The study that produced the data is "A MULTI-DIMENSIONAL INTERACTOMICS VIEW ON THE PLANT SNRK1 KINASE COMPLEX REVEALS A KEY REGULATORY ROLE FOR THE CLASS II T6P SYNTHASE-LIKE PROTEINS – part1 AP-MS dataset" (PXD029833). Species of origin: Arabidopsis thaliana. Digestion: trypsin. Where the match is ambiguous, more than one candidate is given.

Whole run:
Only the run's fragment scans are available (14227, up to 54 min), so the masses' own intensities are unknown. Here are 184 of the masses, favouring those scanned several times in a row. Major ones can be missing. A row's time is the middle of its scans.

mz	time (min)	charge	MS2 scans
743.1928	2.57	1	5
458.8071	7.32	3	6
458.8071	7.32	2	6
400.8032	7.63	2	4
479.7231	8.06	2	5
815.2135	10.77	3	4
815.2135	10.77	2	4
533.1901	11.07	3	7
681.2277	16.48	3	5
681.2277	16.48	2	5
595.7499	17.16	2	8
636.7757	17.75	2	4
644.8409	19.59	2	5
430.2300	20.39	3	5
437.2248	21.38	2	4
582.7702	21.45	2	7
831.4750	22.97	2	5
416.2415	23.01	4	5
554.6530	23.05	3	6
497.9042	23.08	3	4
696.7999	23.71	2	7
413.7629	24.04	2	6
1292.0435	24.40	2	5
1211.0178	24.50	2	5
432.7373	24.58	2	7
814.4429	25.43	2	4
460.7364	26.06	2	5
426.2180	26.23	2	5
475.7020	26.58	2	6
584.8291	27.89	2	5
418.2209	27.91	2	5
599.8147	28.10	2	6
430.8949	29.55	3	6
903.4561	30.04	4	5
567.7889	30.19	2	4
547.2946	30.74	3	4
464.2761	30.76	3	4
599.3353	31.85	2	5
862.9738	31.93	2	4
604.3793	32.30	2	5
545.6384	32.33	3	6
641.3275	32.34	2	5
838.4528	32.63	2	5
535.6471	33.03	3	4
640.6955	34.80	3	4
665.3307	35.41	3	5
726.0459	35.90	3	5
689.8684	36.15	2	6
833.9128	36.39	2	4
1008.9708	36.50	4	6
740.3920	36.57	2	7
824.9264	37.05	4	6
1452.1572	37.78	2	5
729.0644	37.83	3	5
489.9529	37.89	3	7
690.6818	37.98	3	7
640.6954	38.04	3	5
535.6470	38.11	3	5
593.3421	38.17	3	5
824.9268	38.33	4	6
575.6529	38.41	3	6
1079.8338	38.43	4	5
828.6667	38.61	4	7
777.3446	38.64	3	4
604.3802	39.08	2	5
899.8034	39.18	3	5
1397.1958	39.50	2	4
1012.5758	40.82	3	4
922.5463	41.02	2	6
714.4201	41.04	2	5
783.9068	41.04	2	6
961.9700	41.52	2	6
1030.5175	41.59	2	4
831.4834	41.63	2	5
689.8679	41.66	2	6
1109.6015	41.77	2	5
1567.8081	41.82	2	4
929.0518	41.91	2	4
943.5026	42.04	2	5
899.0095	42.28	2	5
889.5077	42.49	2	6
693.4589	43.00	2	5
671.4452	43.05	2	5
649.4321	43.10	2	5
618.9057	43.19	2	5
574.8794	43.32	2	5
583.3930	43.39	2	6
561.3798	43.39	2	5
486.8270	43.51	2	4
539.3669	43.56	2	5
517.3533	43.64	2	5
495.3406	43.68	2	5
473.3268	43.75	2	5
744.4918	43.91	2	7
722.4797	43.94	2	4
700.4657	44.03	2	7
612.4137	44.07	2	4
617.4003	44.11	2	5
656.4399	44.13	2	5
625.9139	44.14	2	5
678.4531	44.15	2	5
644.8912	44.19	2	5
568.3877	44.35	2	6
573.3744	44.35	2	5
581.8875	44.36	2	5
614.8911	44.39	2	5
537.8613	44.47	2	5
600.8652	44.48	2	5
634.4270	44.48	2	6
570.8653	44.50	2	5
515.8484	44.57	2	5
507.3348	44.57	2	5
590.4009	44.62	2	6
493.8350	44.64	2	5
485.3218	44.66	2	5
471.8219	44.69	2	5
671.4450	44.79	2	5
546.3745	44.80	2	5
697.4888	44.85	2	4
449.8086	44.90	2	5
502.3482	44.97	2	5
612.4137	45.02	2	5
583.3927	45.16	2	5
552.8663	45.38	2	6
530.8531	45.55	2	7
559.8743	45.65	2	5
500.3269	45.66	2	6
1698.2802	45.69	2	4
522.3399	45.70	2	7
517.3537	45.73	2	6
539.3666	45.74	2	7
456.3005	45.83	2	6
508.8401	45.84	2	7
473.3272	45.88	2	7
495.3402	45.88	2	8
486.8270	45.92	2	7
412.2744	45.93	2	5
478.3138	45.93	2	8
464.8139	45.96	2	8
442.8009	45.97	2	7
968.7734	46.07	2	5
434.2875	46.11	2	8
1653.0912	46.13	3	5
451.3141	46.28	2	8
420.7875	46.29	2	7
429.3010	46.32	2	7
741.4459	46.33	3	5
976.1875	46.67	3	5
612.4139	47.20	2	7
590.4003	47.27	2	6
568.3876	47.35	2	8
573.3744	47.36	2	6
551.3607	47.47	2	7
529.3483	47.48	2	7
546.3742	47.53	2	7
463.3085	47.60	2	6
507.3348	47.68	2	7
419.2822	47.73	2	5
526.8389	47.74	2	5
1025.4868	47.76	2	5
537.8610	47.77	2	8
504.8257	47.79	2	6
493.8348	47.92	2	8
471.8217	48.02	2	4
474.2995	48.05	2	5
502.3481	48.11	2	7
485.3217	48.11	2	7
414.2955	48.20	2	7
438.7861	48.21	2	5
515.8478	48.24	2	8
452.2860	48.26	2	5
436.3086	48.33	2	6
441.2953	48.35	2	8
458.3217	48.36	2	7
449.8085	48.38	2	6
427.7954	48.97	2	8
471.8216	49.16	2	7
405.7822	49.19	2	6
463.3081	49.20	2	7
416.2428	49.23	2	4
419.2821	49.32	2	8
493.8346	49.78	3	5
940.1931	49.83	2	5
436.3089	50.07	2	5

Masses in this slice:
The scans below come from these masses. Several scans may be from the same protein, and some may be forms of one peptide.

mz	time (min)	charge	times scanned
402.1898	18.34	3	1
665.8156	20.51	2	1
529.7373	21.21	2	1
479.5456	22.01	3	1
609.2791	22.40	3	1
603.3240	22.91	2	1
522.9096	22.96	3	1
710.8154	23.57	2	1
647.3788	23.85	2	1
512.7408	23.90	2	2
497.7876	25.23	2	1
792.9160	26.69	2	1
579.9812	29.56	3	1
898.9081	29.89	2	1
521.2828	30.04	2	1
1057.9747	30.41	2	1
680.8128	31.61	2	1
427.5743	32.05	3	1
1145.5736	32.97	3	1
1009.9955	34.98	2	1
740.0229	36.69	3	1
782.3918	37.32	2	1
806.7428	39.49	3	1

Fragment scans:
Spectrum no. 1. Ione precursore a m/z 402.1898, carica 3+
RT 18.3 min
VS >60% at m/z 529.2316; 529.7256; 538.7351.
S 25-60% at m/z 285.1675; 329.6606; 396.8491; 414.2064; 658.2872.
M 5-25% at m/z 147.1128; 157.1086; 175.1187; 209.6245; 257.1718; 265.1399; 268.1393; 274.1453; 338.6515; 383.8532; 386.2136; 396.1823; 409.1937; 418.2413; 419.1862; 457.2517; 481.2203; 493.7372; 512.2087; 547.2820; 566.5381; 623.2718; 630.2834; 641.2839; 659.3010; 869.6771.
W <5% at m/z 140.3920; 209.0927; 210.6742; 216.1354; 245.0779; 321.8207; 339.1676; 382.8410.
Best candidate: RQEDEERDK
Probability: 0.99
Labelled peaks: 147.1128 [y1]; 418.2413 [y3]; 209.6245 [y3²⁺]; 547.2820 [y4]; 274.1453 [y4²⁺]; 396.1823 [y6²⁺]; 285.1675 [b2]; 414.2064 [b3]; 529.2316 [b4]; 658.2872 [b5]; 529.7256 [b8²⁺]; 265.1399 [y4-H2O²⁺]; 659.3010 [y5-NH3]; 329.6606 [y5-H2O²⁺]; 268.1393 [b2-NH3]; 512.2087 [b4-NH3]; 257.1718 [a2]; 386.2136 [a3]; 630.2834 [a5]; 245.0779 [int ED]

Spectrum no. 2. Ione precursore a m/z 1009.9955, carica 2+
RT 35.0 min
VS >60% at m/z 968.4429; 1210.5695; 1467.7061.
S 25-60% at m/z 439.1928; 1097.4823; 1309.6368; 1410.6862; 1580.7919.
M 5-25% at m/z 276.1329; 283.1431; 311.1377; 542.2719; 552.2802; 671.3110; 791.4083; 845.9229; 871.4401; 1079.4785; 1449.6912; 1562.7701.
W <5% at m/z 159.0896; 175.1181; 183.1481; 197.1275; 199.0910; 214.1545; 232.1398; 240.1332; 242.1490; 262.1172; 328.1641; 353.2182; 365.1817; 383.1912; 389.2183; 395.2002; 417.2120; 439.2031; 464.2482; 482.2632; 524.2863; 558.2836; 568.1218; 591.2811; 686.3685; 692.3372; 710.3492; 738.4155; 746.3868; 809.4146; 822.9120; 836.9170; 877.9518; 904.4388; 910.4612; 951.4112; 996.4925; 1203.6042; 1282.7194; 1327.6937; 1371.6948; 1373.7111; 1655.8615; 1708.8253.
Best candidate: YFQIGTVIEPAEEFYGR
Probability: 0.99
Labelled peaks: 175.1181 [y1]; 232.1398 [y2]; 395.2002 [y3]; 542.2719 [y4]; 671.3110 [y5]; 968.4429 [y8]; 1097.4823 [y9]; 1210.5695 [y10]; 1309.6368 [y11]; 1410.6862 [y12]; 1467.7061 [y13]; 1580.7919 [y14]; 311.1377 [b2]; 439.1928 [b3]; 552.2802 [b4]; 710.3492 [b6]; 809.4146 [b7]; 951.4112 [y8-NH3]; 1079.4785 [y9-H2O]; 1449.6912 [y13-H2O]; 1562.7701 [y14-H2O]; 845.9229 [y15-H2O²⁺]; 692.3372 [b6-H2O]; 791.4083 [b7-H2O]; 283.1431 [a2]; 524.2863 [a4]; 214.1545 [int QI-CO]; 242.1490 [int QI]; 276.1329 [int FQ]; 389.2183 [int FQI]

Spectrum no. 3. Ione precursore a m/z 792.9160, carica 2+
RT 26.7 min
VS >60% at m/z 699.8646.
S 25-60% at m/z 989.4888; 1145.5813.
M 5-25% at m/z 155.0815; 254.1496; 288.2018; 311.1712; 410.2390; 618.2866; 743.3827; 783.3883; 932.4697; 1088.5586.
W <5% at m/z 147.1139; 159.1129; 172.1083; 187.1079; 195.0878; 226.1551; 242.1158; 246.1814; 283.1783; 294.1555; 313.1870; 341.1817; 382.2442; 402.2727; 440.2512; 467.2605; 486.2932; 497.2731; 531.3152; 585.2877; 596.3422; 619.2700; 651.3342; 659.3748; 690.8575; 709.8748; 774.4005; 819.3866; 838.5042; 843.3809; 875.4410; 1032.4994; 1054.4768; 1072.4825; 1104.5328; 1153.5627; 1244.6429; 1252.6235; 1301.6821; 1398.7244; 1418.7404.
Best candidate: VSPGVGVGGTDQEGVVK
Probability: 0.99
Labelled peaks: 147.1139 [y1]; 246.1814 [y2]; 402.2727 [y4]; 531.3152 [y5]; 659.3748 [y6]; 774.4005 [y7]; 875.4410 [y8]; 932.4697 [y9]; 989.4888 [y10]; 1088.5586 [y11]; 1145.5813 [y12]; 1244.6429 [y13]; 1301.6821 [y14]; 651.3342 [y14²⁺]; 1398.7244 [y15]; 699.8646 [y15²⁺]; 743.3827 [y16²⁺]; 187.1079 [b2]; 341.1817 [b4]; 440.2512 [b5]; 497.2731 [b6]; 596.3422 [b7]; 690.8575 [y15-H2O²⁺]; 159.1129 [a2]; 313.1870 [a4]; 155.0815 [int PG]; 242.1158 [int SPG]; 254.1496 [int PGV]; 311.1712 [int PGVG]; 410.2390 [int PGVGV]; 467.2605 [int PGVGVG]

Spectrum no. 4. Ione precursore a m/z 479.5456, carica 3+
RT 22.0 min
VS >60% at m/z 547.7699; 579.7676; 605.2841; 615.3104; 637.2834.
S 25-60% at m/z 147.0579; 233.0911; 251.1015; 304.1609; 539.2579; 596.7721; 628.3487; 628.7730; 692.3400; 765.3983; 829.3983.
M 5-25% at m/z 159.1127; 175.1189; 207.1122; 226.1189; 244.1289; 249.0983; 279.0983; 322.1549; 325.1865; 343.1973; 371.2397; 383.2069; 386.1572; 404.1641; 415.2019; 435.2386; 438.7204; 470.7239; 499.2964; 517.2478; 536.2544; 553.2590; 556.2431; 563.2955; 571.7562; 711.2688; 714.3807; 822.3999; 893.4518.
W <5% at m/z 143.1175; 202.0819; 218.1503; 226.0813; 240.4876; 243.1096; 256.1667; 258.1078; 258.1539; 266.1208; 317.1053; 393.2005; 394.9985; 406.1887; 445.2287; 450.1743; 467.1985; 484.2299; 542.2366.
Best candidate: YDSNQHEQLM[+15.9949]R
Probability: 0.99
Labelled peaks: 175.1189 [y1]; 322.1549 [y2]; 435.2386 [y3]; 563.2955 [y4]; 692.3400 [y5]; 829.3983 [y6]; 415.2019 [y6²⁺]; 536.2544 [y8²⁺]; 579.7676 [y9²⁺]; 637.2834 [y10²⁺]; 279.0983 [b2]; 258.1539 [y2-CH4SO]; 371.2397 [y3-CH4SO]; 499.2964 [y4-CH4SO]; 765.3983 [y6-CH4SO]; 383.2069 [y6-CH4SO²⁺]; 470.7239 [y7-NH3²⁺]; 547.7699 [y9-CH4SO²⁺]; 605.2841 [y10-CH4SO²⁺]; 628.7730 [y10-NH3²⁺]; 251.1015 [a2]; 467.1985 [int SNQH]

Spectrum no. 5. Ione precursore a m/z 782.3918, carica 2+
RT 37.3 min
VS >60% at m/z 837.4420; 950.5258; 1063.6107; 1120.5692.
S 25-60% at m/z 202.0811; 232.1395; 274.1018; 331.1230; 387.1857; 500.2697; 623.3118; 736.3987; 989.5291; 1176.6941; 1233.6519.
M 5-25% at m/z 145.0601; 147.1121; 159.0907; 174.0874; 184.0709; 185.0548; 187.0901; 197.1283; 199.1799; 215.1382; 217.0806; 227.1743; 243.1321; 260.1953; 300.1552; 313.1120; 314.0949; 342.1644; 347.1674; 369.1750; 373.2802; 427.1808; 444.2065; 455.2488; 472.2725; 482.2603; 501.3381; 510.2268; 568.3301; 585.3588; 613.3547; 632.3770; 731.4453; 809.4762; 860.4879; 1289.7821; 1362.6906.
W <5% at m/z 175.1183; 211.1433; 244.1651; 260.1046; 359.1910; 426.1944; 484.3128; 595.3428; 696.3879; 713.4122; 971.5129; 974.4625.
Best candidate: NSELMEEVMQLLK
Probability: 0.99
Labelled peaks: 147.1121 [y1]; 260.1953 [y2]; 373.2802 [y3]; 501.3381 [y4]; 632.3770 [y5]; 731.4453 [y6]; 860.4879 [y7]; 989.5291 [y8]; 1120.5692 [y9]; 1233.6519 [y10]; 1362.6906 [y11]; 202.0811 [b2]; 331.1230 [b3]; 444.2065 [b4]; 484.3128 [y4-NH3]; 971.5129 [y8-H2O]; 184.0709 [b2-H2O]; 185.0548 [b2-NH3]; 313.1120 [b3-H2O]; 314.0949 [b3-NH3]; 426.1944 [b4-H2O]; 427.1808 [b4-NH3]; 174.0874 [a2]

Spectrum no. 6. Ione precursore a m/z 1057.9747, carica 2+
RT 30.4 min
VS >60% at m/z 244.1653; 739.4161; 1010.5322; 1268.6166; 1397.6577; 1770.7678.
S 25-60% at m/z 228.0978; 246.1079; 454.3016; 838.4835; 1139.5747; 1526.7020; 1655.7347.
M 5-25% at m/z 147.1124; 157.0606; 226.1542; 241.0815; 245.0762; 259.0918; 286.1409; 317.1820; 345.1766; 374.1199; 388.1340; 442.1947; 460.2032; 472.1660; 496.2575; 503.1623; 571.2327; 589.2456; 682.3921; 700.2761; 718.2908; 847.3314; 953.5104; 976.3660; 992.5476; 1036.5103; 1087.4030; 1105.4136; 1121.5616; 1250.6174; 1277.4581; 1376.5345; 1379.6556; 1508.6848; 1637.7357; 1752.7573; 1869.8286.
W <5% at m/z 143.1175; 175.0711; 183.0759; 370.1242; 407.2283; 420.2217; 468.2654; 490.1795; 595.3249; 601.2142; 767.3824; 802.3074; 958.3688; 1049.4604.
Best candidate: SSAVDEEEEEGDVGPMPLPK
Probability: 0.99
Labelled peaks: 147.1124 [y1]; 244.1653 [y2]; 454.3016 [y4]; 682.3921 [y6]; 739.4161 [y7]; 838.4835 [y8]; 953.5104 [y9]; 1010.5322 [y10]; 1139.5747 [y11]; 1268.6166 [y12]; 1397.6577 [y13]; 1526.7020 [y14]; 1655.7347 [y15]; 1770.7678 [y16]; 1869.8286 [y17]; 175.0711 [b2]; 246.1079 [b3]; 345.1766 [b4]; 460.2032 [b5]; 589.2456 [b6]; 718.2908 [b7]; 847.3314 [b8]; 976.3660 [b9]; 1105.4136 [b10]; 1277.4581 [b12]; 1376.5345 [b13]; 226.1542 [y2-H2O]; 1121.5616 [y11-H2O]; 1250.6174 [y12-H2O]; 1379.6556 [y13-H2O]; 1508.6848 [y14-H2O]; 1637.7357 [y15-H2O]; 1752.7573 [y16-H2O]; 157.0606 [b2-H2O]; 228.0978 [b3-H2O]; 442.1947 [b5-H2O]; 571.2327 [b6-H2O]; 700.2761 [b7-H2O]; 958.3688 [b9-H2O]; 1087.4030 [b10-H2O]; 317.1820 [a4]; 1049.4604 [precursor-NH3²⁺]; 241.0815 [int EE-H2O]; 245.0762 [int DE]; 259.0918 [int EE]; 286.1409 [int AVD]; 370.1242 [int EEE-H2O]; 374.1199 [int DEE]; 388.1340 [int EEE]; 503.1623 [int DEEE]

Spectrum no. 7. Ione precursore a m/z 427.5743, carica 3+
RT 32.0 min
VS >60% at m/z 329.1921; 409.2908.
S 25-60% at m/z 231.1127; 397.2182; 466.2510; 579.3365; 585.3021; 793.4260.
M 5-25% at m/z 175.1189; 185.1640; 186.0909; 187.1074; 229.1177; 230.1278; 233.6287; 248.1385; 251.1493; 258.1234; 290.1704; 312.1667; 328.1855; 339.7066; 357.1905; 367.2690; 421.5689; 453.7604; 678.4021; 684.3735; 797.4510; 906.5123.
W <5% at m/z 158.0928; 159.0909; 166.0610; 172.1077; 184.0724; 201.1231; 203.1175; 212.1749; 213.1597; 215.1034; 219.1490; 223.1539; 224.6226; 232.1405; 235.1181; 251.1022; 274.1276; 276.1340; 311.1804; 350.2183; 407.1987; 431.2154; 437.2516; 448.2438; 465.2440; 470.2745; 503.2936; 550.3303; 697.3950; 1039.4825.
Best candidate: QFVIDVLHPGR
Probability: 0.99
Labelled peaks: 175.1189 [y1]; 232.1405 [y2]; 329.1921 [y3]; 466.2510 [y4]; 233.6287 [y4²⁺]; 579.3365 [y5]; 290.1704 [y5²⁺]; 678.4021 [y6]; 339.7066 [y6²⁺]; 793.4260 [y7]; 397.2182 [y7²⁺]; 906.5123 [y8]; 453.7604 [y8²⁺]; 503.2936 [y9²⁺]; 276.1340 [b2]; 158.0928 [y1-NH3]; 311.1804 [y3-H2O]; 312.1667 [y3-NH3]; 448.2438 [y4-H2O]; 258.1234 [b2-H2O]; 357.1905 [b3-H2O]; 470.2745 [b4-H2O]; 585.3021 [b5-H2O]; 684.3735 [b6-H2O]; 797.4510 [b7-H2O]; 248.1385 [a2]; 421.5689 [precursor-H2O³⁺]; 185.1640 [int VI-CO]; 187.1074 [int DV-CO]; 201.1231 [int ID-CO]; 213.1597 [int VI]; 215.1034 [int DV]; 223.1539 [int LH-CO]; 229.1177 [int ID]; 235.1181 [int HP]; 251.1493 [int LH]; 328.1855 [int VID]; 350.2183 [int VLH]; 465.2440 [int DVLH]

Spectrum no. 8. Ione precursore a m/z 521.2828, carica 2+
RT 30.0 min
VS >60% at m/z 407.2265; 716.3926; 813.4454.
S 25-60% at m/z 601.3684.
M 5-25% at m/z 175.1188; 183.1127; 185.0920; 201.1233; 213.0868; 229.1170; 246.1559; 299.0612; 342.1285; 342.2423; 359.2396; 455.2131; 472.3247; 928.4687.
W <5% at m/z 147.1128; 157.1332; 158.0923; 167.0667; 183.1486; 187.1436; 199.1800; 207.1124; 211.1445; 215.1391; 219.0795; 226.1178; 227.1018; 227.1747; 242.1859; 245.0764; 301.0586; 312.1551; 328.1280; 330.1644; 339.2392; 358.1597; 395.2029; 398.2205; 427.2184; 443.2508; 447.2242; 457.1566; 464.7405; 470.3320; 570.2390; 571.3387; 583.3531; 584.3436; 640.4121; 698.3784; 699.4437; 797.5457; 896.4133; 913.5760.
Best candidate: IDPDEIIAR
Probability: 0.99
Labelled peaks: 175.1188 [y1]; 246.1559 [y2]; 359.2396 [y3]; 472.3247 [y4]; 601.3684 [y5]; 716.3926 [y6]; 813.4454 [y7]; 407.2265 [y7²⁺]; 928.4687 [y8]; 464.7405 [y8²⁺]; 229.1170 [b2]; 570.2390 [b5]; 158.0923 [y1-NH3]; 583.3531 [y5-H2O]; 584.3436 [y5-NH3]; 698.3784 [y6-H2O]; 398.2205 [y7-H2O²⁺]; 201.1233 [a2]; 185.0920 [int DP-CO]; 199.1800 [int II-CO]; 213.0868 [int DP]; 227.1747 [int II]; 245.0764 [int DE]; 342.1285 [int PDE]; 358.1597 [int DEI]; 455.2131 [int PDEI]; 457.1566 [int DPDE]

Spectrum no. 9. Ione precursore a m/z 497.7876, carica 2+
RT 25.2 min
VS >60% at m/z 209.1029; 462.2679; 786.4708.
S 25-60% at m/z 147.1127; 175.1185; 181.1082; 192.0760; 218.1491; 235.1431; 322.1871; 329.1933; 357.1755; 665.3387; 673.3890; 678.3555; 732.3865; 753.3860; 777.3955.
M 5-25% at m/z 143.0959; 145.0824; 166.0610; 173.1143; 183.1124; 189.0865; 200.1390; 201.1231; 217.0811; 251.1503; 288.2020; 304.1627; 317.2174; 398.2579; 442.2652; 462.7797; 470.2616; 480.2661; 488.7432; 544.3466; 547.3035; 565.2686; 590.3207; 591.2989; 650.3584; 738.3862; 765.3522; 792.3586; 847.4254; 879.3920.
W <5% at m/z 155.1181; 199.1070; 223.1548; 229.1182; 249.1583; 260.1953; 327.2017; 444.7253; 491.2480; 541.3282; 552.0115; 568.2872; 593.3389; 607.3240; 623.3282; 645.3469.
Best candidate: AHLENLVAK
Probability: 0.99
Labelled peaks: 147.1127 [y1]; 218.1491 [y2]; 317.2174 [y3]; 544.3466 [y5]; 673.3890 [y6]; 786.4708 [y7]; 462.2679 [y8²⁺]; 209.1029 [b2]; 322.1871 [b3]; 565.2686 [b5]; 678.3555 [b6]; 200.1390 [y2-H2O]; 201.1231 [y2-NH3]; 181.1082 [a2]; 650.3584 [a6]; 223.1548 [int HL-CO]; 251.1503 [int HL]; 327.2017 [int NLV]; 357.1755 [int LEN]; 470.2616 [int LENL]

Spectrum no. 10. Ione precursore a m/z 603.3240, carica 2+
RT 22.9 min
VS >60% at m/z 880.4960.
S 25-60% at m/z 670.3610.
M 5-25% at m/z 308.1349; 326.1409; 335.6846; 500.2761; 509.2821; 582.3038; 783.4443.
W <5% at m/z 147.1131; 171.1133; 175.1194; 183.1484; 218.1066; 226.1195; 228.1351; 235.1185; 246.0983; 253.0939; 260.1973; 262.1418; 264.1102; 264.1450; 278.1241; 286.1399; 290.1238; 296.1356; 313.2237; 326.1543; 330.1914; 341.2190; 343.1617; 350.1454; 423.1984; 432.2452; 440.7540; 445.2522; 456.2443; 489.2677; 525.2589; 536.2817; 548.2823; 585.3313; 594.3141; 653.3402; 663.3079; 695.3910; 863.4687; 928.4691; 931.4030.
Best candidate: TSHPLPQGVNR
Probability: 0.99
Labelled peaks: 175.1194 [y1]; 445.2522 [y4]; 670.3610 [y6]; 335.6846 [y6²⁺]; 783.4443 [y7]; 880.4960 [y8]; 440.7540 [y8²⁺]; 509.2821 [y9²⁺]; 326.1409 [b3]; 423.1984 [b4]; 536.2817 [b5]; 653.3402 [y6-NH3]; 863.4687 [y8-NH3]; 432.2452 [y8-NH3²⁺]; 308.1349 [b3-H2O]; 594.3141 [precursor-H2O²⁺]; 226.1195 [int PQ]; 235.1185 [int HP]

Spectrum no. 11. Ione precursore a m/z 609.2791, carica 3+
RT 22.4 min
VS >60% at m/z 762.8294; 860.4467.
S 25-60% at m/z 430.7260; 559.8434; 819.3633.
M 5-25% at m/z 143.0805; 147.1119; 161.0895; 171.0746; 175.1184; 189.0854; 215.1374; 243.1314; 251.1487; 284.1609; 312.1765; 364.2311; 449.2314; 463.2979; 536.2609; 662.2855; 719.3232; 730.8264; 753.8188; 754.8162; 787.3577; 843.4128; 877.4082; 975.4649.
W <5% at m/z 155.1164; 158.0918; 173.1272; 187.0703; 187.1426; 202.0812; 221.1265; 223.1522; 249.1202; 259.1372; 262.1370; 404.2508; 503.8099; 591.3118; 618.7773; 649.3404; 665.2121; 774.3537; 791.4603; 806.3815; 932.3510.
Best candidate: STLSNSNM[+15.9949]DPNLSHHR
Probability: 0.99
Labelled peaks: 175.1184 [y1]; 312.1765 [y2]; 449.2314 [y3]; 536.2609 [y4]; 649.3404 [y5]; 860.4467 [y7]; 430.7260 [y7²⁺]; 975.4649 [y8]; 618.7773 [y10²⁺]; 662.2855 [y11²⁺]; 719.3232 [y12²⁺]; 762.8294 [y13²⁺]; 819.3633 [y14²⁺]; 189.0854 [b2]; 158.0918 [y1-NH3]; 843.4128 [y7-NH3]; 730.8264 [y13-CH4SO²⁺]; 753.8188 [y13-H2O²⁺]; 171.0746 [b2-H2O]; 284.1609 [b3-H2O]; 787.3577 [b8-CH4SO]; 161.0895 [a2]; 187.1426 [int TL-CO]; 202.0812 [int SN]; 215.1374 [int TL]

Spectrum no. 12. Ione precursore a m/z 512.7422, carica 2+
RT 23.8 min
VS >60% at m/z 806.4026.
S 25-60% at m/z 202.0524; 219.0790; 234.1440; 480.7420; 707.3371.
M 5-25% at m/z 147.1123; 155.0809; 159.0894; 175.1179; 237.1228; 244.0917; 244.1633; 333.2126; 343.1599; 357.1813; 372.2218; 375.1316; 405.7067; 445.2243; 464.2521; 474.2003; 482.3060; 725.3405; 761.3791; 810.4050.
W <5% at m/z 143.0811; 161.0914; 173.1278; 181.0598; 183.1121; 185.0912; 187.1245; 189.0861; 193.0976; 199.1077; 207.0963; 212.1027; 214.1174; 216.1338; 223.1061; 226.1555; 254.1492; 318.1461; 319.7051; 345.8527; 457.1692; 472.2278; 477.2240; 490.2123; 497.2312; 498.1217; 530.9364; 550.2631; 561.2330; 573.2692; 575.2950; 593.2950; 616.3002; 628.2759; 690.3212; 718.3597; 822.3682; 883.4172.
Best candidate: AM[+15.9949]VNEMVSK
Probability: 0.99
Labelled peaks: 147.1123 [y1]; 234.1440 [y2]; 333.2126 [y3]; 464.2521 [y4]; 593.2950 [y5]; 707.3371 [y6]; 806.4026 [y7]; 477.2240 [y8²⁺]; 219.0790 [b2]; 318.1461 [b3]; 561.2330 [b5]; 216.1338 [y2-H2O]; 445.2243 [y8-CH4SO²⁺]; 155.0809 [b2-CH4SO]; 254.1492 [b3-CH4SO]; 497.2312 [b5-CH4SO]; 628.2759 [b6-CH4SO]; 480.7420 [precursor-CH4SO²⁺]; 214.1174 [int VN]; 244.0917 [int NE]; 343.1599 [int VNE]; 375.1316 [int NEM]; 474.2003 [int VNEM]

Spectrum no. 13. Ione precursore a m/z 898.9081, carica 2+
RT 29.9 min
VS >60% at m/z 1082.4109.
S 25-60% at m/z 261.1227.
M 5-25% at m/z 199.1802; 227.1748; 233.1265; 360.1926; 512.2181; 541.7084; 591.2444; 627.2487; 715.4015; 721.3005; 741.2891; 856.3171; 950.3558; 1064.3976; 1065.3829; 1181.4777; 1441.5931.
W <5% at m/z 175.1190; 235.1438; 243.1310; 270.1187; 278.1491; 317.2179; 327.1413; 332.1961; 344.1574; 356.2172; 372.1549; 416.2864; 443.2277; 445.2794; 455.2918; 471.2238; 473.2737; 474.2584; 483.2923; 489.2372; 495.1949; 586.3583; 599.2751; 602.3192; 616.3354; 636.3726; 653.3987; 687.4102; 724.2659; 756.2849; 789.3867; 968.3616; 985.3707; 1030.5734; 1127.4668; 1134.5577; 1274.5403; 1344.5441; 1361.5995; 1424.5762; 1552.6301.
Best candidate: LLEPYVPEDNN[+0.9840]GQGHN
Probability: 0.99
Labelled peaks: 270.1187 [y2]; 327.1413 [y3]; 512.2181 [y5]; 627.2487 [y6]; 741.2891 [y7]; 856.3171 [y8]; 1082.4109 [y10]; 541.7084 [y10²⁺]; 1181.4777 [y11]; 591.2444 [y11²⁺]; 1344.5441 [y12]; 1441.5931 [y13]; 721.3005 [y13²⁺]; 227.1748 [b2]; 356.2172 [b3]; 616.3354 [b5]; 715.4015 [b6]; 495.1949 [y5-NH3]; 724.2659 [y7-NH3]; 1064.3976 [y10-H2O]; 1065.3829 [y10-NH3]; 1424.5762 [y13-NH3]; 1552.6301 [y14-H2O]; 199.1802 [a2]; 687.4102 [a6]; 233.1265 [int PY-CO]; 243.1310 [int LE]; 261.1227 [int PY]; 360.1926 [int PYV]

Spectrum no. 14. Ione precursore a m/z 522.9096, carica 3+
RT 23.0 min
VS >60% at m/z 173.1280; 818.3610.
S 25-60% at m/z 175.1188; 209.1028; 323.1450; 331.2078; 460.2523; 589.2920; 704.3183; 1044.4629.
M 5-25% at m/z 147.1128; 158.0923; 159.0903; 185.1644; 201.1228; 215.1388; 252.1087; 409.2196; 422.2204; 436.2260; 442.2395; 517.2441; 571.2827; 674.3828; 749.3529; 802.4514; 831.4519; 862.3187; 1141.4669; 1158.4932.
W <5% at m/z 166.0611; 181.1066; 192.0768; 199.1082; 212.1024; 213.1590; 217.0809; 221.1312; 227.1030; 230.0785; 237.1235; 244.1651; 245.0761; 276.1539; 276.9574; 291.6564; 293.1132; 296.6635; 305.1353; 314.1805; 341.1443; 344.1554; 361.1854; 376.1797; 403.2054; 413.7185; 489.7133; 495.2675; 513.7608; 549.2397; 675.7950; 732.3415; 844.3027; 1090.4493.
Best candidate: SIAHNPENDEEGVR
Probability: 0.99
Labelled peaks: 175.1188 [y1]; 331.2078 [y3]; 460.2523 [y4]; 589.2920 [y5]; 704.3183 [y6]; 818.3610 [y7]; 1044.4629 [y9]; 1158.4932 [y10]; 201.1228 [b2]; 409.2196 [b4]; 749.3529 [b7]; 489.7133 [b9²⁺]; 158.0923 [y1-NH3]; 314.1805 [y3-NH3]; 442.2395 [y4-H2O]; 571.2827 [y5-H2O]; 344.1554 [y6-NH3²⁺]; 1141.4669 [y10-NH3]; 732.3415 [b7-NH3]; 1090.4493 [b10-NH3]; 173.1280 [a2]; 244.1651 [a3]; 181.1066 [int AH-CO]; 199.1082 [int PE-CO]; 209.1028 [int AH]; 212.1024 [int NP]; 217.0809 [int DE-CO]; 227.1030 [int PE]; 230.0785 [int ND]; 245.0761 [int DE]; 252.1087 [int HN]; 323.1450 [int AHN]; 341.1443 [int NPE]; 436.2260 [int IAHN]

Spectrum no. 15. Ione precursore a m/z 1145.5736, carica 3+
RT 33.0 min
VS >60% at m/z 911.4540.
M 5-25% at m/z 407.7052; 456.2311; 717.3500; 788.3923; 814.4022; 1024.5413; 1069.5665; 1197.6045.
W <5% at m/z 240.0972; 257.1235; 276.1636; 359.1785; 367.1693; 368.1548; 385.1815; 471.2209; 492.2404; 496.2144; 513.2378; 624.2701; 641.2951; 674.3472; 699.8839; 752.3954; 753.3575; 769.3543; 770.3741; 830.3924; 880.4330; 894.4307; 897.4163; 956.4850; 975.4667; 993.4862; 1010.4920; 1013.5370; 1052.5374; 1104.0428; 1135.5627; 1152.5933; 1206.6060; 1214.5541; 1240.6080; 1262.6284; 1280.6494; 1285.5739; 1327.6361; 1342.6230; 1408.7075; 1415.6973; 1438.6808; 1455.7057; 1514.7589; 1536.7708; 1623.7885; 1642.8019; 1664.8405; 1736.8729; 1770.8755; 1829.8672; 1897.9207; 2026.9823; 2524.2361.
Best candidate: LGFPGTTNPAIQSMVQQQQQQQLPPPQSETR
Probability: 0.99
Labelled peaks: 276.1636 [y2]; 492.2404 [y4]; 717.3500 [y6]; 359.1785 [y6²⁺]; 814.4022 [y7]; 407.7052 [y7²⁺]; 911.4540 [y8]; 456.2311 [y8²⁺]; 1024.5413 [y9]; 1152.5933 [y10]; 1280.6494 [y11]; 1408.7075 [y12]; 1536.7708 [y13]; 1664.8405 [y14]; 674.3472 [b7]; 788.3923 [b8]; 956.4850 [b10]; 1069.5665 [b11]; 1197.6045 [b12]; 1415.6973 [b14]; 1514.7589 [b15]; 1642.8019 [b16]; 1770.8755 [b17]; 2026.9823 [b19]; 2524.2361 [b23]; 894.4307 [y8-NH3]; 1135.5627 [y10-NH3]; 1262.6284 [y11-H2O]; 1623.7885 [y29-H2O²⁺]; 770.3741 [b8-H2O]; 1052.5374 [b11-NH3]; 257.1235 [int QQ]; 385.1815 [int QQQ]; 471.2209 [int PGTTN]; 513.2378 [int QQQQ]

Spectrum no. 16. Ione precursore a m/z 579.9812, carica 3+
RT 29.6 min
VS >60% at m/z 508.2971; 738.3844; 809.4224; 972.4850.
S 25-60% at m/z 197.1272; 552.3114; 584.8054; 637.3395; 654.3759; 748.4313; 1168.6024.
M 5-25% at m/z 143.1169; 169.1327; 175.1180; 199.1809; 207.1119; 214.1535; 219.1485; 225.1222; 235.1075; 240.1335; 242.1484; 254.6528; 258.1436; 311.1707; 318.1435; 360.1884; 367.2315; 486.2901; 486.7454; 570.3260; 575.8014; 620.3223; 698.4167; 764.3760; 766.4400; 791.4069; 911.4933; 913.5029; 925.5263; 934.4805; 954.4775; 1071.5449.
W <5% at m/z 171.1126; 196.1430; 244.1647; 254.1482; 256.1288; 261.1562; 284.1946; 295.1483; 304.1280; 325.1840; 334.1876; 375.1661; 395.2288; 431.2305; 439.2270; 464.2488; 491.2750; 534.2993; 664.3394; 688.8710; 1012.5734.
Best candidate: QLGLSAPVYATEPVHR
Probability: 0.99
Labelled peaks: 175.1180 [y1]; 508.2971 [y4]; 254.6528 [y4²⁺]; 637.3395 [y5]; 738.3844 [y6]; 809.4224 [y7]; 972.4850 [y8]; 486.7454 [y8²⁺]; 1071.5449 [y9]; 1168.6024 [y10]; 584.8054 [y10²⁺]; 620.3223 [y11²⁺]; 242.1484 [b2]; 570.3260 [b6]; 766.4400 [b8]; 295.1483 [y2-NH3]; 791.4069 [y7-H2O]; 954.4775 [y8-H2O]; 575.8014 [y10-H2O²⁺]; 225.1222 [b2-NH3]; 395.2288 [b4-NH3]; 552.3114 [b6-H2O]; 748.4313 [b8-H2O]; 911.4933 [b9-H2O]; 214.1535 [a2]; 143.1169 [int LG-CO]; 169.1327 [int PV-CO]; 171.1126 [int LG]; 197.1272 [int PV]; 207.1119 [int YA-CO]; 235.1075 [int YA]; 240.1335 [int GLS-H2O]; 256.1288 [int SAP]; 258.1436 [int GLS]; 284.1946 [int LGL]; 334.1876 [int PVH]; 360.1884 [int PVY]

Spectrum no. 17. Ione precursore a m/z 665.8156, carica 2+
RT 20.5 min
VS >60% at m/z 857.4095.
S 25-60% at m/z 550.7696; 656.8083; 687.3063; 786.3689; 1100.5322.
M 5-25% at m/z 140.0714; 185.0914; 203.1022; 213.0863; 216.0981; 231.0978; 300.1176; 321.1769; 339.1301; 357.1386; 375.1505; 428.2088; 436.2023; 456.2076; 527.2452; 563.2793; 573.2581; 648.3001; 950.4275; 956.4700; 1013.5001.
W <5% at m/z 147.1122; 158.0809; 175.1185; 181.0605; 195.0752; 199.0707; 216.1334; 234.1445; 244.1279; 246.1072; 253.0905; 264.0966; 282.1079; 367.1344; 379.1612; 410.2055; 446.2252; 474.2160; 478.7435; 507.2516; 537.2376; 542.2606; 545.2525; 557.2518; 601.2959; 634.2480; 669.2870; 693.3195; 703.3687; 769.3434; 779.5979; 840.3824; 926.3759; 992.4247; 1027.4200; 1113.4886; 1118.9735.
Best candidate: ETSGVAVNHDSSK
Probability: 0.99
Labelled peaks: 147.1122 [y1]; 234.1445 [y2]; 321.1769 [y3]; 436.2023 [y4]; 573.2581 [y5]; 687.3063 [y6]; 786.3689 [y7]; 857.4095 [y8]; 956.4700 [y9]; 478.7435 [y9²⁺]; 1013.5001 [y10]; 507.2516 [y10²⁺]; 1100.5322 [y11]; 550.7696 [y11²⁺]; 601.2959 [y12²⁺]; 231.0978 [b2]; 375.1505 [b4]; 474.2160 [b5]; 545.2525 [b6]; 216.1334 [y2-H2O]; 669.2870 [y6-H2O]; 769.3434 [y7-NH3]; 840.3824 [y8-NH3]; 542.2606 [y11-NH3²⁺]; 213.0863 [b2-H2O]; 300.1176 [b3-H2O]; 357.1386 [b4-H2O]; 456.2076 [b5-H2O]; 527.2452 [b6-H2O]; 203.1022 [a2]; 446.2252 [a5]; 656.8083 [precursor-H2O²⁺]; 244.1279 [int SGV]; 246.1072 [int TSG]; 253.0905 [int HD]; 367.1344 [int NHD]
Likely also present: SQYYSHGSGSQK/2 at m/z 664.80, with 216.0981 [b2]; 379.1612 [b3]; 563.2793 [y6]; 950.4275 [y9]; 1113.4886 [y10]

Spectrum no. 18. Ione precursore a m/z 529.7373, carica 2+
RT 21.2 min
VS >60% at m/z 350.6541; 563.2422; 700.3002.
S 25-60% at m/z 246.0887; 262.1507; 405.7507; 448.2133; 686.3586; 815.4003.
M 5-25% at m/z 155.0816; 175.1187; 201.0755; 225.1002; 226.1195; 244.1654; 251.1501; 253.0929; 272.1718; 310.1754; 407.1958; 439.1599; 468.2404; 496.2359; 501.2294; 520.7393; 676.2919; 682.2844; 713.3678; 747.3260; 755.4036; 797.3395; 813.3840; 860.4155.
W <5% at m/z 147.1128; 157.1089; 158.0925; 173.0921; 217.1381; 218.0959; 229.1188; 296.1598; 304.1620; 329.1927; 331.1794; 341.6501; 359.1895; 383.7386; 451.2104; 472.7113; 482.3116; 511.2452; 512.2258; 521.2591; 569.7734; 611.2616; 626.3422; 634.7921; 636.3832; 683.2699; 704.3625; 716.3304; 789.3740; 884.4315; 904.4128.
Best candidate: GGMIHDGESR
Probability: 0.99
Labelled peaks: 175.1187 [y1]; 262.1507 [y2]; 448.2133 [y4]; 563.2422 [y5]; 700.3002 [y6]; 350.6541 [y6²⁺]; 813.3840 [y7]; 407.1958 [y7²⁺]; 472.7113 [y8²⁺]; 501.2294 [y9²⁺]; 246.0887 [b3]; 496.2359 [b5]; 611.2616 [b6]; 157.1089 [y1-H2O]; 158.0925 [y1-NH3]; 682.2844 [y6-H2O]; 683.2699 [y6-NH3]; 341.6501 [y6-H2O²⁺]; 218.0959 [a3]; 468.2404 [a5]; 520.7393 [precursor-H2O²⁺]; 225.1002 [int HD-CO]; 251.1501 [int IH]; 253.0929 [int HD]; 439.1599 [int HDGE]

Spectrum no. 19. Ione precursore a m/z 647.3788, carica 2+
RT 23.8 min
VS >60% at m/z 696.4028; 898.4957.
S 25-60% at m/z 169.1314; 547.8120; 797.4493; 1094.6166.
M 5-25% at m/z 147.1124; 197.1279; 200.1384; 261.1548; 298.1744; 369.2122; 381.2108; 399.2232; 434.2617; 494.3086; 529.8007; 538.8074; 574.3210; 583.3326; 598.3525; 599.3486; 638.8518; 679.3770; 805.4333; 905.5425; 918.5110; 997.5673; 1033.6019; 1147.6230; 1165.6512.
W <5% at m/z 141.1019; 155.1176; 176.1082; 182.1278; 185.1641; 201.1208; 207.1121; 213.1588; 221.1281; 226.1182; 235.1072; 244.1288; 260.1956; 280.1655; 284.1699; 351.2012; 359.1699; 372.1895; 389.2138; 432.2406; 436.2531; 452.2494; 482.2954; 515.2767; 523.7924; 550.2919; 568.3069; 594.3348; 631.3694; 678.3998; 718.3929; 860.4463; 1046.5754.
Best candidate: KAPVTTPPLQNK
Probability: 0.99
Labelled peaks: 147.1124 [y1]; 261.1548 [y2]; 389.2138 [y3]; 599.3486 [y5]; 696.4028 [y6]; 797.4493 [y7]; 898.4957 [y8]; 997.5673 [y9]; 1094.6166 [y10]; 547.8120 [y10²⁺]; 1165.6512 [y11]; 583.3326 [y11²⁺]; 200.1384 [b2]; 598.3525 [b6]; 905.5425 [b9]; 1033.6019 [b10]; 574.3210 [b11²⁺]; 244.1288 [y2-NH3]; 372.1895 [y3-NH3]; 679.3770 [y6-NH3]; 538.8074 [y10-H2O²⁺]; 182.1278 [b2-H2O]; 280.1655 [b3-NH3]; 169.1314 [int PV-CO]; 197.1279 [int PV]; 201.1208 [int VT]; 298.1744 [int PVT]; 369.2122 [int APVT]; 399.2232 [int PVTT]; 436.2531 [int PPLQ]

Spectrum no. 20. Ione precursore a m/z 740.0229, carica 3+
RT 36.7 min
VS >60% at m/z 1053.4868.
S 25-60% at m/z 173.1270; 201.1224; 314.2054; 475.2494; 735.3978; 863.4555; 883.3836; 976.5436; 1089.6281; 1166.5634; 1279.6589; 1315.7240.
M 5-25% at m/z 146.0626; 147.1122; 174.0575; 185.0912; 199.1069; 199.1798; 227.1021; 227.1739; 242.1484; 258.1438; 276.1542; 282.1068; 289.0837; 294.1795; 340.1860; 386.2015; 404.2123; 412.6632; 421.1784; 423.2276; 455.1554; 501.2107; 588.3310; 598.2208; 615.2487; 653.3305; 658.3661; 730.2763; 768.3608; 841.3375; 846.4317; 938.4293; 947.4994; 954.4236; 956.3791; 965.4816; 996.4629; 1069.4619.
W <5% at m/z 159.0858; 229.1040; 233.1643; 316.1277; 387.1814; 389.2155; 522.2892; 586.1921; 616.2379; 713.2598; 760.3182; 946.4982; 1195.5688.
Best candidate: [+42.0106]-MDPSMANNPELLQFLAQEK
Probability: 0.99
Labelled peaks: 147.1122 [y1]; 276.1542 [y2]; 404.2123 [y3]; 475.2494 [y4]; 588.3310 [y5]; 735.3978 [y6]; 863.4555 [y7]; 976.5436 [y8]; 1089.6281 [y9]; 1315.7240 [y11]; 658.3661 [y11²⁺]; 965.4816 [y17²⁺]; 174.0575 [b1]; 289.0837 [b2]; 258.1438 [y2-H2O]; 386.2015 [y3-H2O]; 387.1814 [y3-NH3]; 846.4317 [y7-NH3]; 423.2276 [y7-H2O²⁺]; 455.1554 [b4-H2O]; 586.1921 [b5-H2O]; 146.0626 [a1]; 185.0912 [int PS]; 199.1069 [int PE-CO]; 199.1798 [int LL-CO]; 227.1021 [int PE]; 227.1739 [int LL]; 242.1484 [int LQ]; 340.1860 [int PEL]; 389.2155 [int LQF]; 501.2107 [int PSMAN]; 615.2487 [int PSMANN]
Likely also present: TVLLGIDDMDIFK/2 at m/z 740.39, with 201.1224 [b2]; 294.1795 [y2]; 314.2054 [b3]; 522.2892 [y4]; 653.3305 [y5]; 768.3608 [y6]; 883.3836 [y7]; 996.4629 [y8]; 1053.4868 [y9]; 1166.5634 [y10]; 1279.6589 [y11]

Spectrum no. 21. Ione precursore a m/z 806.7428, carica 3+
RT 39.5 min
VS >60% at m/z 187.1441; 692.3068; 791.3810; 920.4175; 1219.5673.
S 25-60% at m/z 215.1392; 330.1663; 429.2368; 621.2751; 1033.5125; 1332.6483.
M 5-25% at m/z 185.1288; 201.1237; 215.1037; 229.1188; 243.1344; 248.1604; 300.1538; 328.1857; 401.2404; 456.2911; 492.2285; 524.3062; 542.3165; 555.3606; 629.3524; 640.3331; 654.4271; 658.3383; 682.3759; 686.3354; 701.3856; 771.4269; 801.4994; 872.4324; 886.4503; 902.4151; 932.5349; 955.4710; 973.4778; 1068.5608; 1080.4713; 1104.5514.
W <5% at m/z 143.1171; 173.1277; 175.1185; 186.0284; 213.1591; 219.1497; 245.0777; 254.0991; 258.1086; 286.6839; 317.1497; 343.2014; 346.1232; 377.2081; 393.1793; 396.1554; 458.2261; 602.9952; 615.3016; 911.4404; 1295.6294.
Best candidate: TIDVLSAADSIIDALEVAEDETK
Probability: 0.99
Labelled peaks: 248.1604 [y2]; 377.2081 [y3]; 492.2285 [y4]; 621.2751 [y5]; 692.3068 [y6]; 791.3810 [y7]; 920.4175 [y8]; 1033.5125 [y9]; 1104.5514 [y10]; 1219.5673 [y11]; 1332.6483 [y12]; 215.1392 [b2]; 330.1663 [b3]; 429.2368 [b4]; 542.3165 [b5]; 629.3524 [b6]; 771.4269 [b8]; 886.4503 [b9]; 973.4778 [b10]; 902.4151 [y8-H2O]; 524.3062 [b5-H2O]; 682.3759 [b7-H2O]; 955.4710 [b10-H2O]; 1068.5608 [b11-H2O]; 187.1441 [a2]; 401.2404 [a4]; 173.1277 [int LS-CO]; 185.1288 [int AL]; 201.1237 [int LS]; 213.1591 [int VL]; 215.1037 [int DV]; 229.1188 [int ID]; 243.1344 [int LE]; 245.0777 [int ED]; 258.1086 [int AAD]; 300.1538 [int IDA]; 328.1857 [int IDV]; 346.1232 [int DET]

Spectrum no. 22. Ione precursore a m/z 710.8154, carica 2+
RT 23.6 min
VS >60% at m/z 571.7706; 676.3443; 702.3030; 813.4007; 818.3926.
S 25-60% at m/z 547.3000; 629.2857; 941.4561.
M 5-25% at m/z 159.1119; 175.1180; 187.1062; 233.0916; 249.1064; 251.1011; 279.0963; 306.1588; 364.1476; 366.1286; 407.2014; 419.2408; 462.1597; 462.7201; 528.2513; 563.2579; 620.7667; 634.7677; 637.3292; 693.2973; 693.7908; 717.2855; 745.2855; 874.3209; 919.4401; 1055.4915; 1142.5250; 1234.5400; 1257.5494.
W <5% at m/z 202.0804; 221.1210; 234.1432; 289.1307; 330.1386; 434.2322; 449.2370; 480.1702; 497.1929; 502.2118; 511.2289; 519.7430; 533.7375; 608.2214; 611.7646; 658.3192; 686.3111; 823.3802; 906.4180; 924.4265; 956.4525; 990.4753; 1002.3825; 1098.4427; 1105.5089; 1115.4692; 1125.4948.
Relative to scan 4, this peptide measures about 16.00 Da lighter. Recurring here: scan 4's b2 and y1. Shifted by that mass: that scan's y2 to 306.1588, y3 to 419.2408, y4 to 547.3000, y5 to 676.3443, y6 to 813.4007.
Best candidate: YDSNQHEQLMR
Probability: 0.99
Labelled peaks: 175.1180 [y1]; 306.1588 [y2]; 419.2408 [y3]; 547.3000 [y4]; 676.3443 [y5]; 813.4007 [y6]; 407.2014 [y6²⁺]; 941.4561 [y7]; 1055.4915 [y8]; 528.2513 [y8²⁺]; 1142.5250 [y9]; 571.7706 [y9²⁺]; 1257.5494 [y10]; 629.2857 [y10²⁺]; 279.0963 [b2]; 366.1286 [b3]; 480.1702 [b4]; 608.2214 [b5]; 745.2855 [b6]; 874.3209 [b7]; 1002.3825 [b8]; 1115.4692 [b9]; 289.1307 [y2-NH3]; 658.3192 [y5-H2O]; 924.4265 [y7-NH3]; 462.7201 [y7-NH3²⁺]; 519.7430 [y8-NH3²⁺]; 1125.4948 [y9-NH3]; 563.2579 [y9-NH3²⁺]; 620.7667 [y10-NH3²⁺]; 462.1597 [b4-H2O]; 364.1476 [b6-H2O²⁺]; 1098.4427 [b9-NH3]; 251.1011 [a2]; 702.3030 [precursor-NH3²⁺]; 202.0804 [int SN]; 330.1386 [int SNQ]

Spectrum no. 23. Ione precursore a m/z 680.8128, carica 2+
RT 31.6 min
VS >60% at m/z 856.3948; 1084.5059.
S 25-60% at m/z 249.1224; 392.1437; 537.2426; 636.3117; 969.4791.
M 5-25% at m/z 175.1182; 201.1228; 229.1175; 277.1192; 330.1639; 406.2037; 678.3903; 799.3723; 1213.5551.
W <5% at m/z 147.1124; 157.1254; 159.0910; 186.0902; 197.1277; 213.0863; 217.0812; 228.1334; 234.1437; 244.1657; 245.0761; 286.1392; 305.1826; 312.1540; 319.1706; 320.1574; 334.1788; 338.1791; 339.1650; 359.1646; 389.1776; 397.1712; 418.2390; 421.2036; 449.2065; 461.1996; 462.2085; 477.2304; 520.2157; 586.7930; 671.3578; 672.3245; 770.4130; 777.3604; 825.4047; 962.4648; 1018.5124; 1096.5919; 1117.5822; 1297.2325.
Best candidate: FEDLGYVMSGSR
Probability: 0.99
Labelled peaks: 175.1182 [y1]; 319.1706 [y3]; 406.2037 [y4]; 537.2426 [y5]; 636.3117 [y6]; 799.3723 [y7]; 856.3948 [y8]; 969.4791 [y9]; 1084.5059 [y10]; 1213.5551 [y11]; 277.1192 [b2]; 392.1437 [b3]; 389.1776 [y4-NH3]; 520.2157 [y5-NH3]; 249.1224 [a2]; 201.1228 [int DL-CO]; 217.0812 [int ED-CO]; 229.1175 [int DL]; 245.0761 [int ED]; 286.1392 [int DLG]; 320.1574 [int GYV]

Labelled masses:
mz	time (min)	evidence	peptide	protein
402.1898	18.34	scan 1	RQEDEERDK	DRT111
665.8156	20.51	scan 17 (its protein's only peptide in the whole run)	ETSGVAVNHDSSK	RUK (rests on one peptide)
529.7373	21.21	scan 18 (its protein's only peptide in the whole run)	GGMIHDGESR	ADH1 (rests on one peptide)
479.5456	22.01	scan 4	YDSNQHEQLM[+15.9949]R	URT1
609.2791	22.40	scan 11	STLSNSNM[+15.9949]DPNLSHHR	URT1
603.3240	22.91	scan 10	TSHPLPQGVNR	CPSF30
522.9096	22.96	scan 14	SIAHNPENDEEGVR	IWS1
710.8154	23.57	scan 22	YDSNQHEQLMR	URT1
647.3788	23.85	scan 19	KAPVTTPPLQNK	AT5g04600/T32M21_200 (Q9LZ65)
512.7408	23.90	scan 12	AM[+15.9949]VNEMVSK	TIM8
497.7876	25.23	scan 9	AHLENLVAK	URT1
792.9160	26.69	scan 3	VSPGVGVGGTDQEGVVK	hypothetical protein (A0A7G2ESJ9)
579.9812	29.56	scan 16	QLGLSAPVYATEPVHR	CPSF100
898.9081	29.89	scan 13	LLEPYVPEDNN[+0.9840]GQGHN	a variant or close relative of URT1
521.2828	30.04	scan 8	IDPDEIIAR	IWS1
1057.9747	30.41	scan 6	SSAVDEEEEEGDVGPMPLPK	MAS2
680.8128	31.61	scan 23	FEDLGYVMSGSR	MAS2
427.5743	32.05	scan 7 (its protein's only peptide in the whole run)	QFVIDVLHPGR	RPS24A (or a close relative) (rests on one peptide)
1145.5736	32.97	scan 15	LGFPGTTNPAIQSMVQQQQQQQLPPPQSETR	URT1
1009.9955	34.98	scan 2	YFQIGTVIEPAEEFYGR	Fcf2 pre-rRNA processing protein (F4KCY1)
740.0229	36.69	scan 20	[+42.0106]-MDPSMANNPELLQFLAQEK	TIM8
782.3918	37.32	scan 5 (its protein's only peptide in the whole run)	NSELMEEVMQLLK	Adenylyl cyclase (Q1JPP0) (rests on one peptide)
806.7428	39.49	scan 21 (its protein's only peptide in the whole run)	TIDVLSAADSIIDALEVAEDETK	Small-subunit processome Utp12 domain-containing protein (A0A654FBA3) (rests on one peptide)

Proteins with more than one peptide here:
- Scans 4, 9, 11, 13, 15 and 22: 5 peptides of UTP:RNA uridylyltransferase 1 (URT1, O64642) or of its close relatives.
- Scans 6 and 23: 2 peptides of AT4g02720/T10P11_1 (MAS2, Q8S9I4). These scans cover residues 275-294 and 339-350 of its 422 residues.
- Scans 8 and 14: 2 peptides of Protein IWS1 homolog 1 (IWS1, F4ICK8). These scans cover residues 153-166 and 450-458 of its 502 residues.
- Scans 12 and 20: 2 peptides of Mitochondrial import inner membrane translocase subunit TIM8 (TIM8, Q9XGY4). These scans cover residues 1-19 and 22-30 of its 77 residues.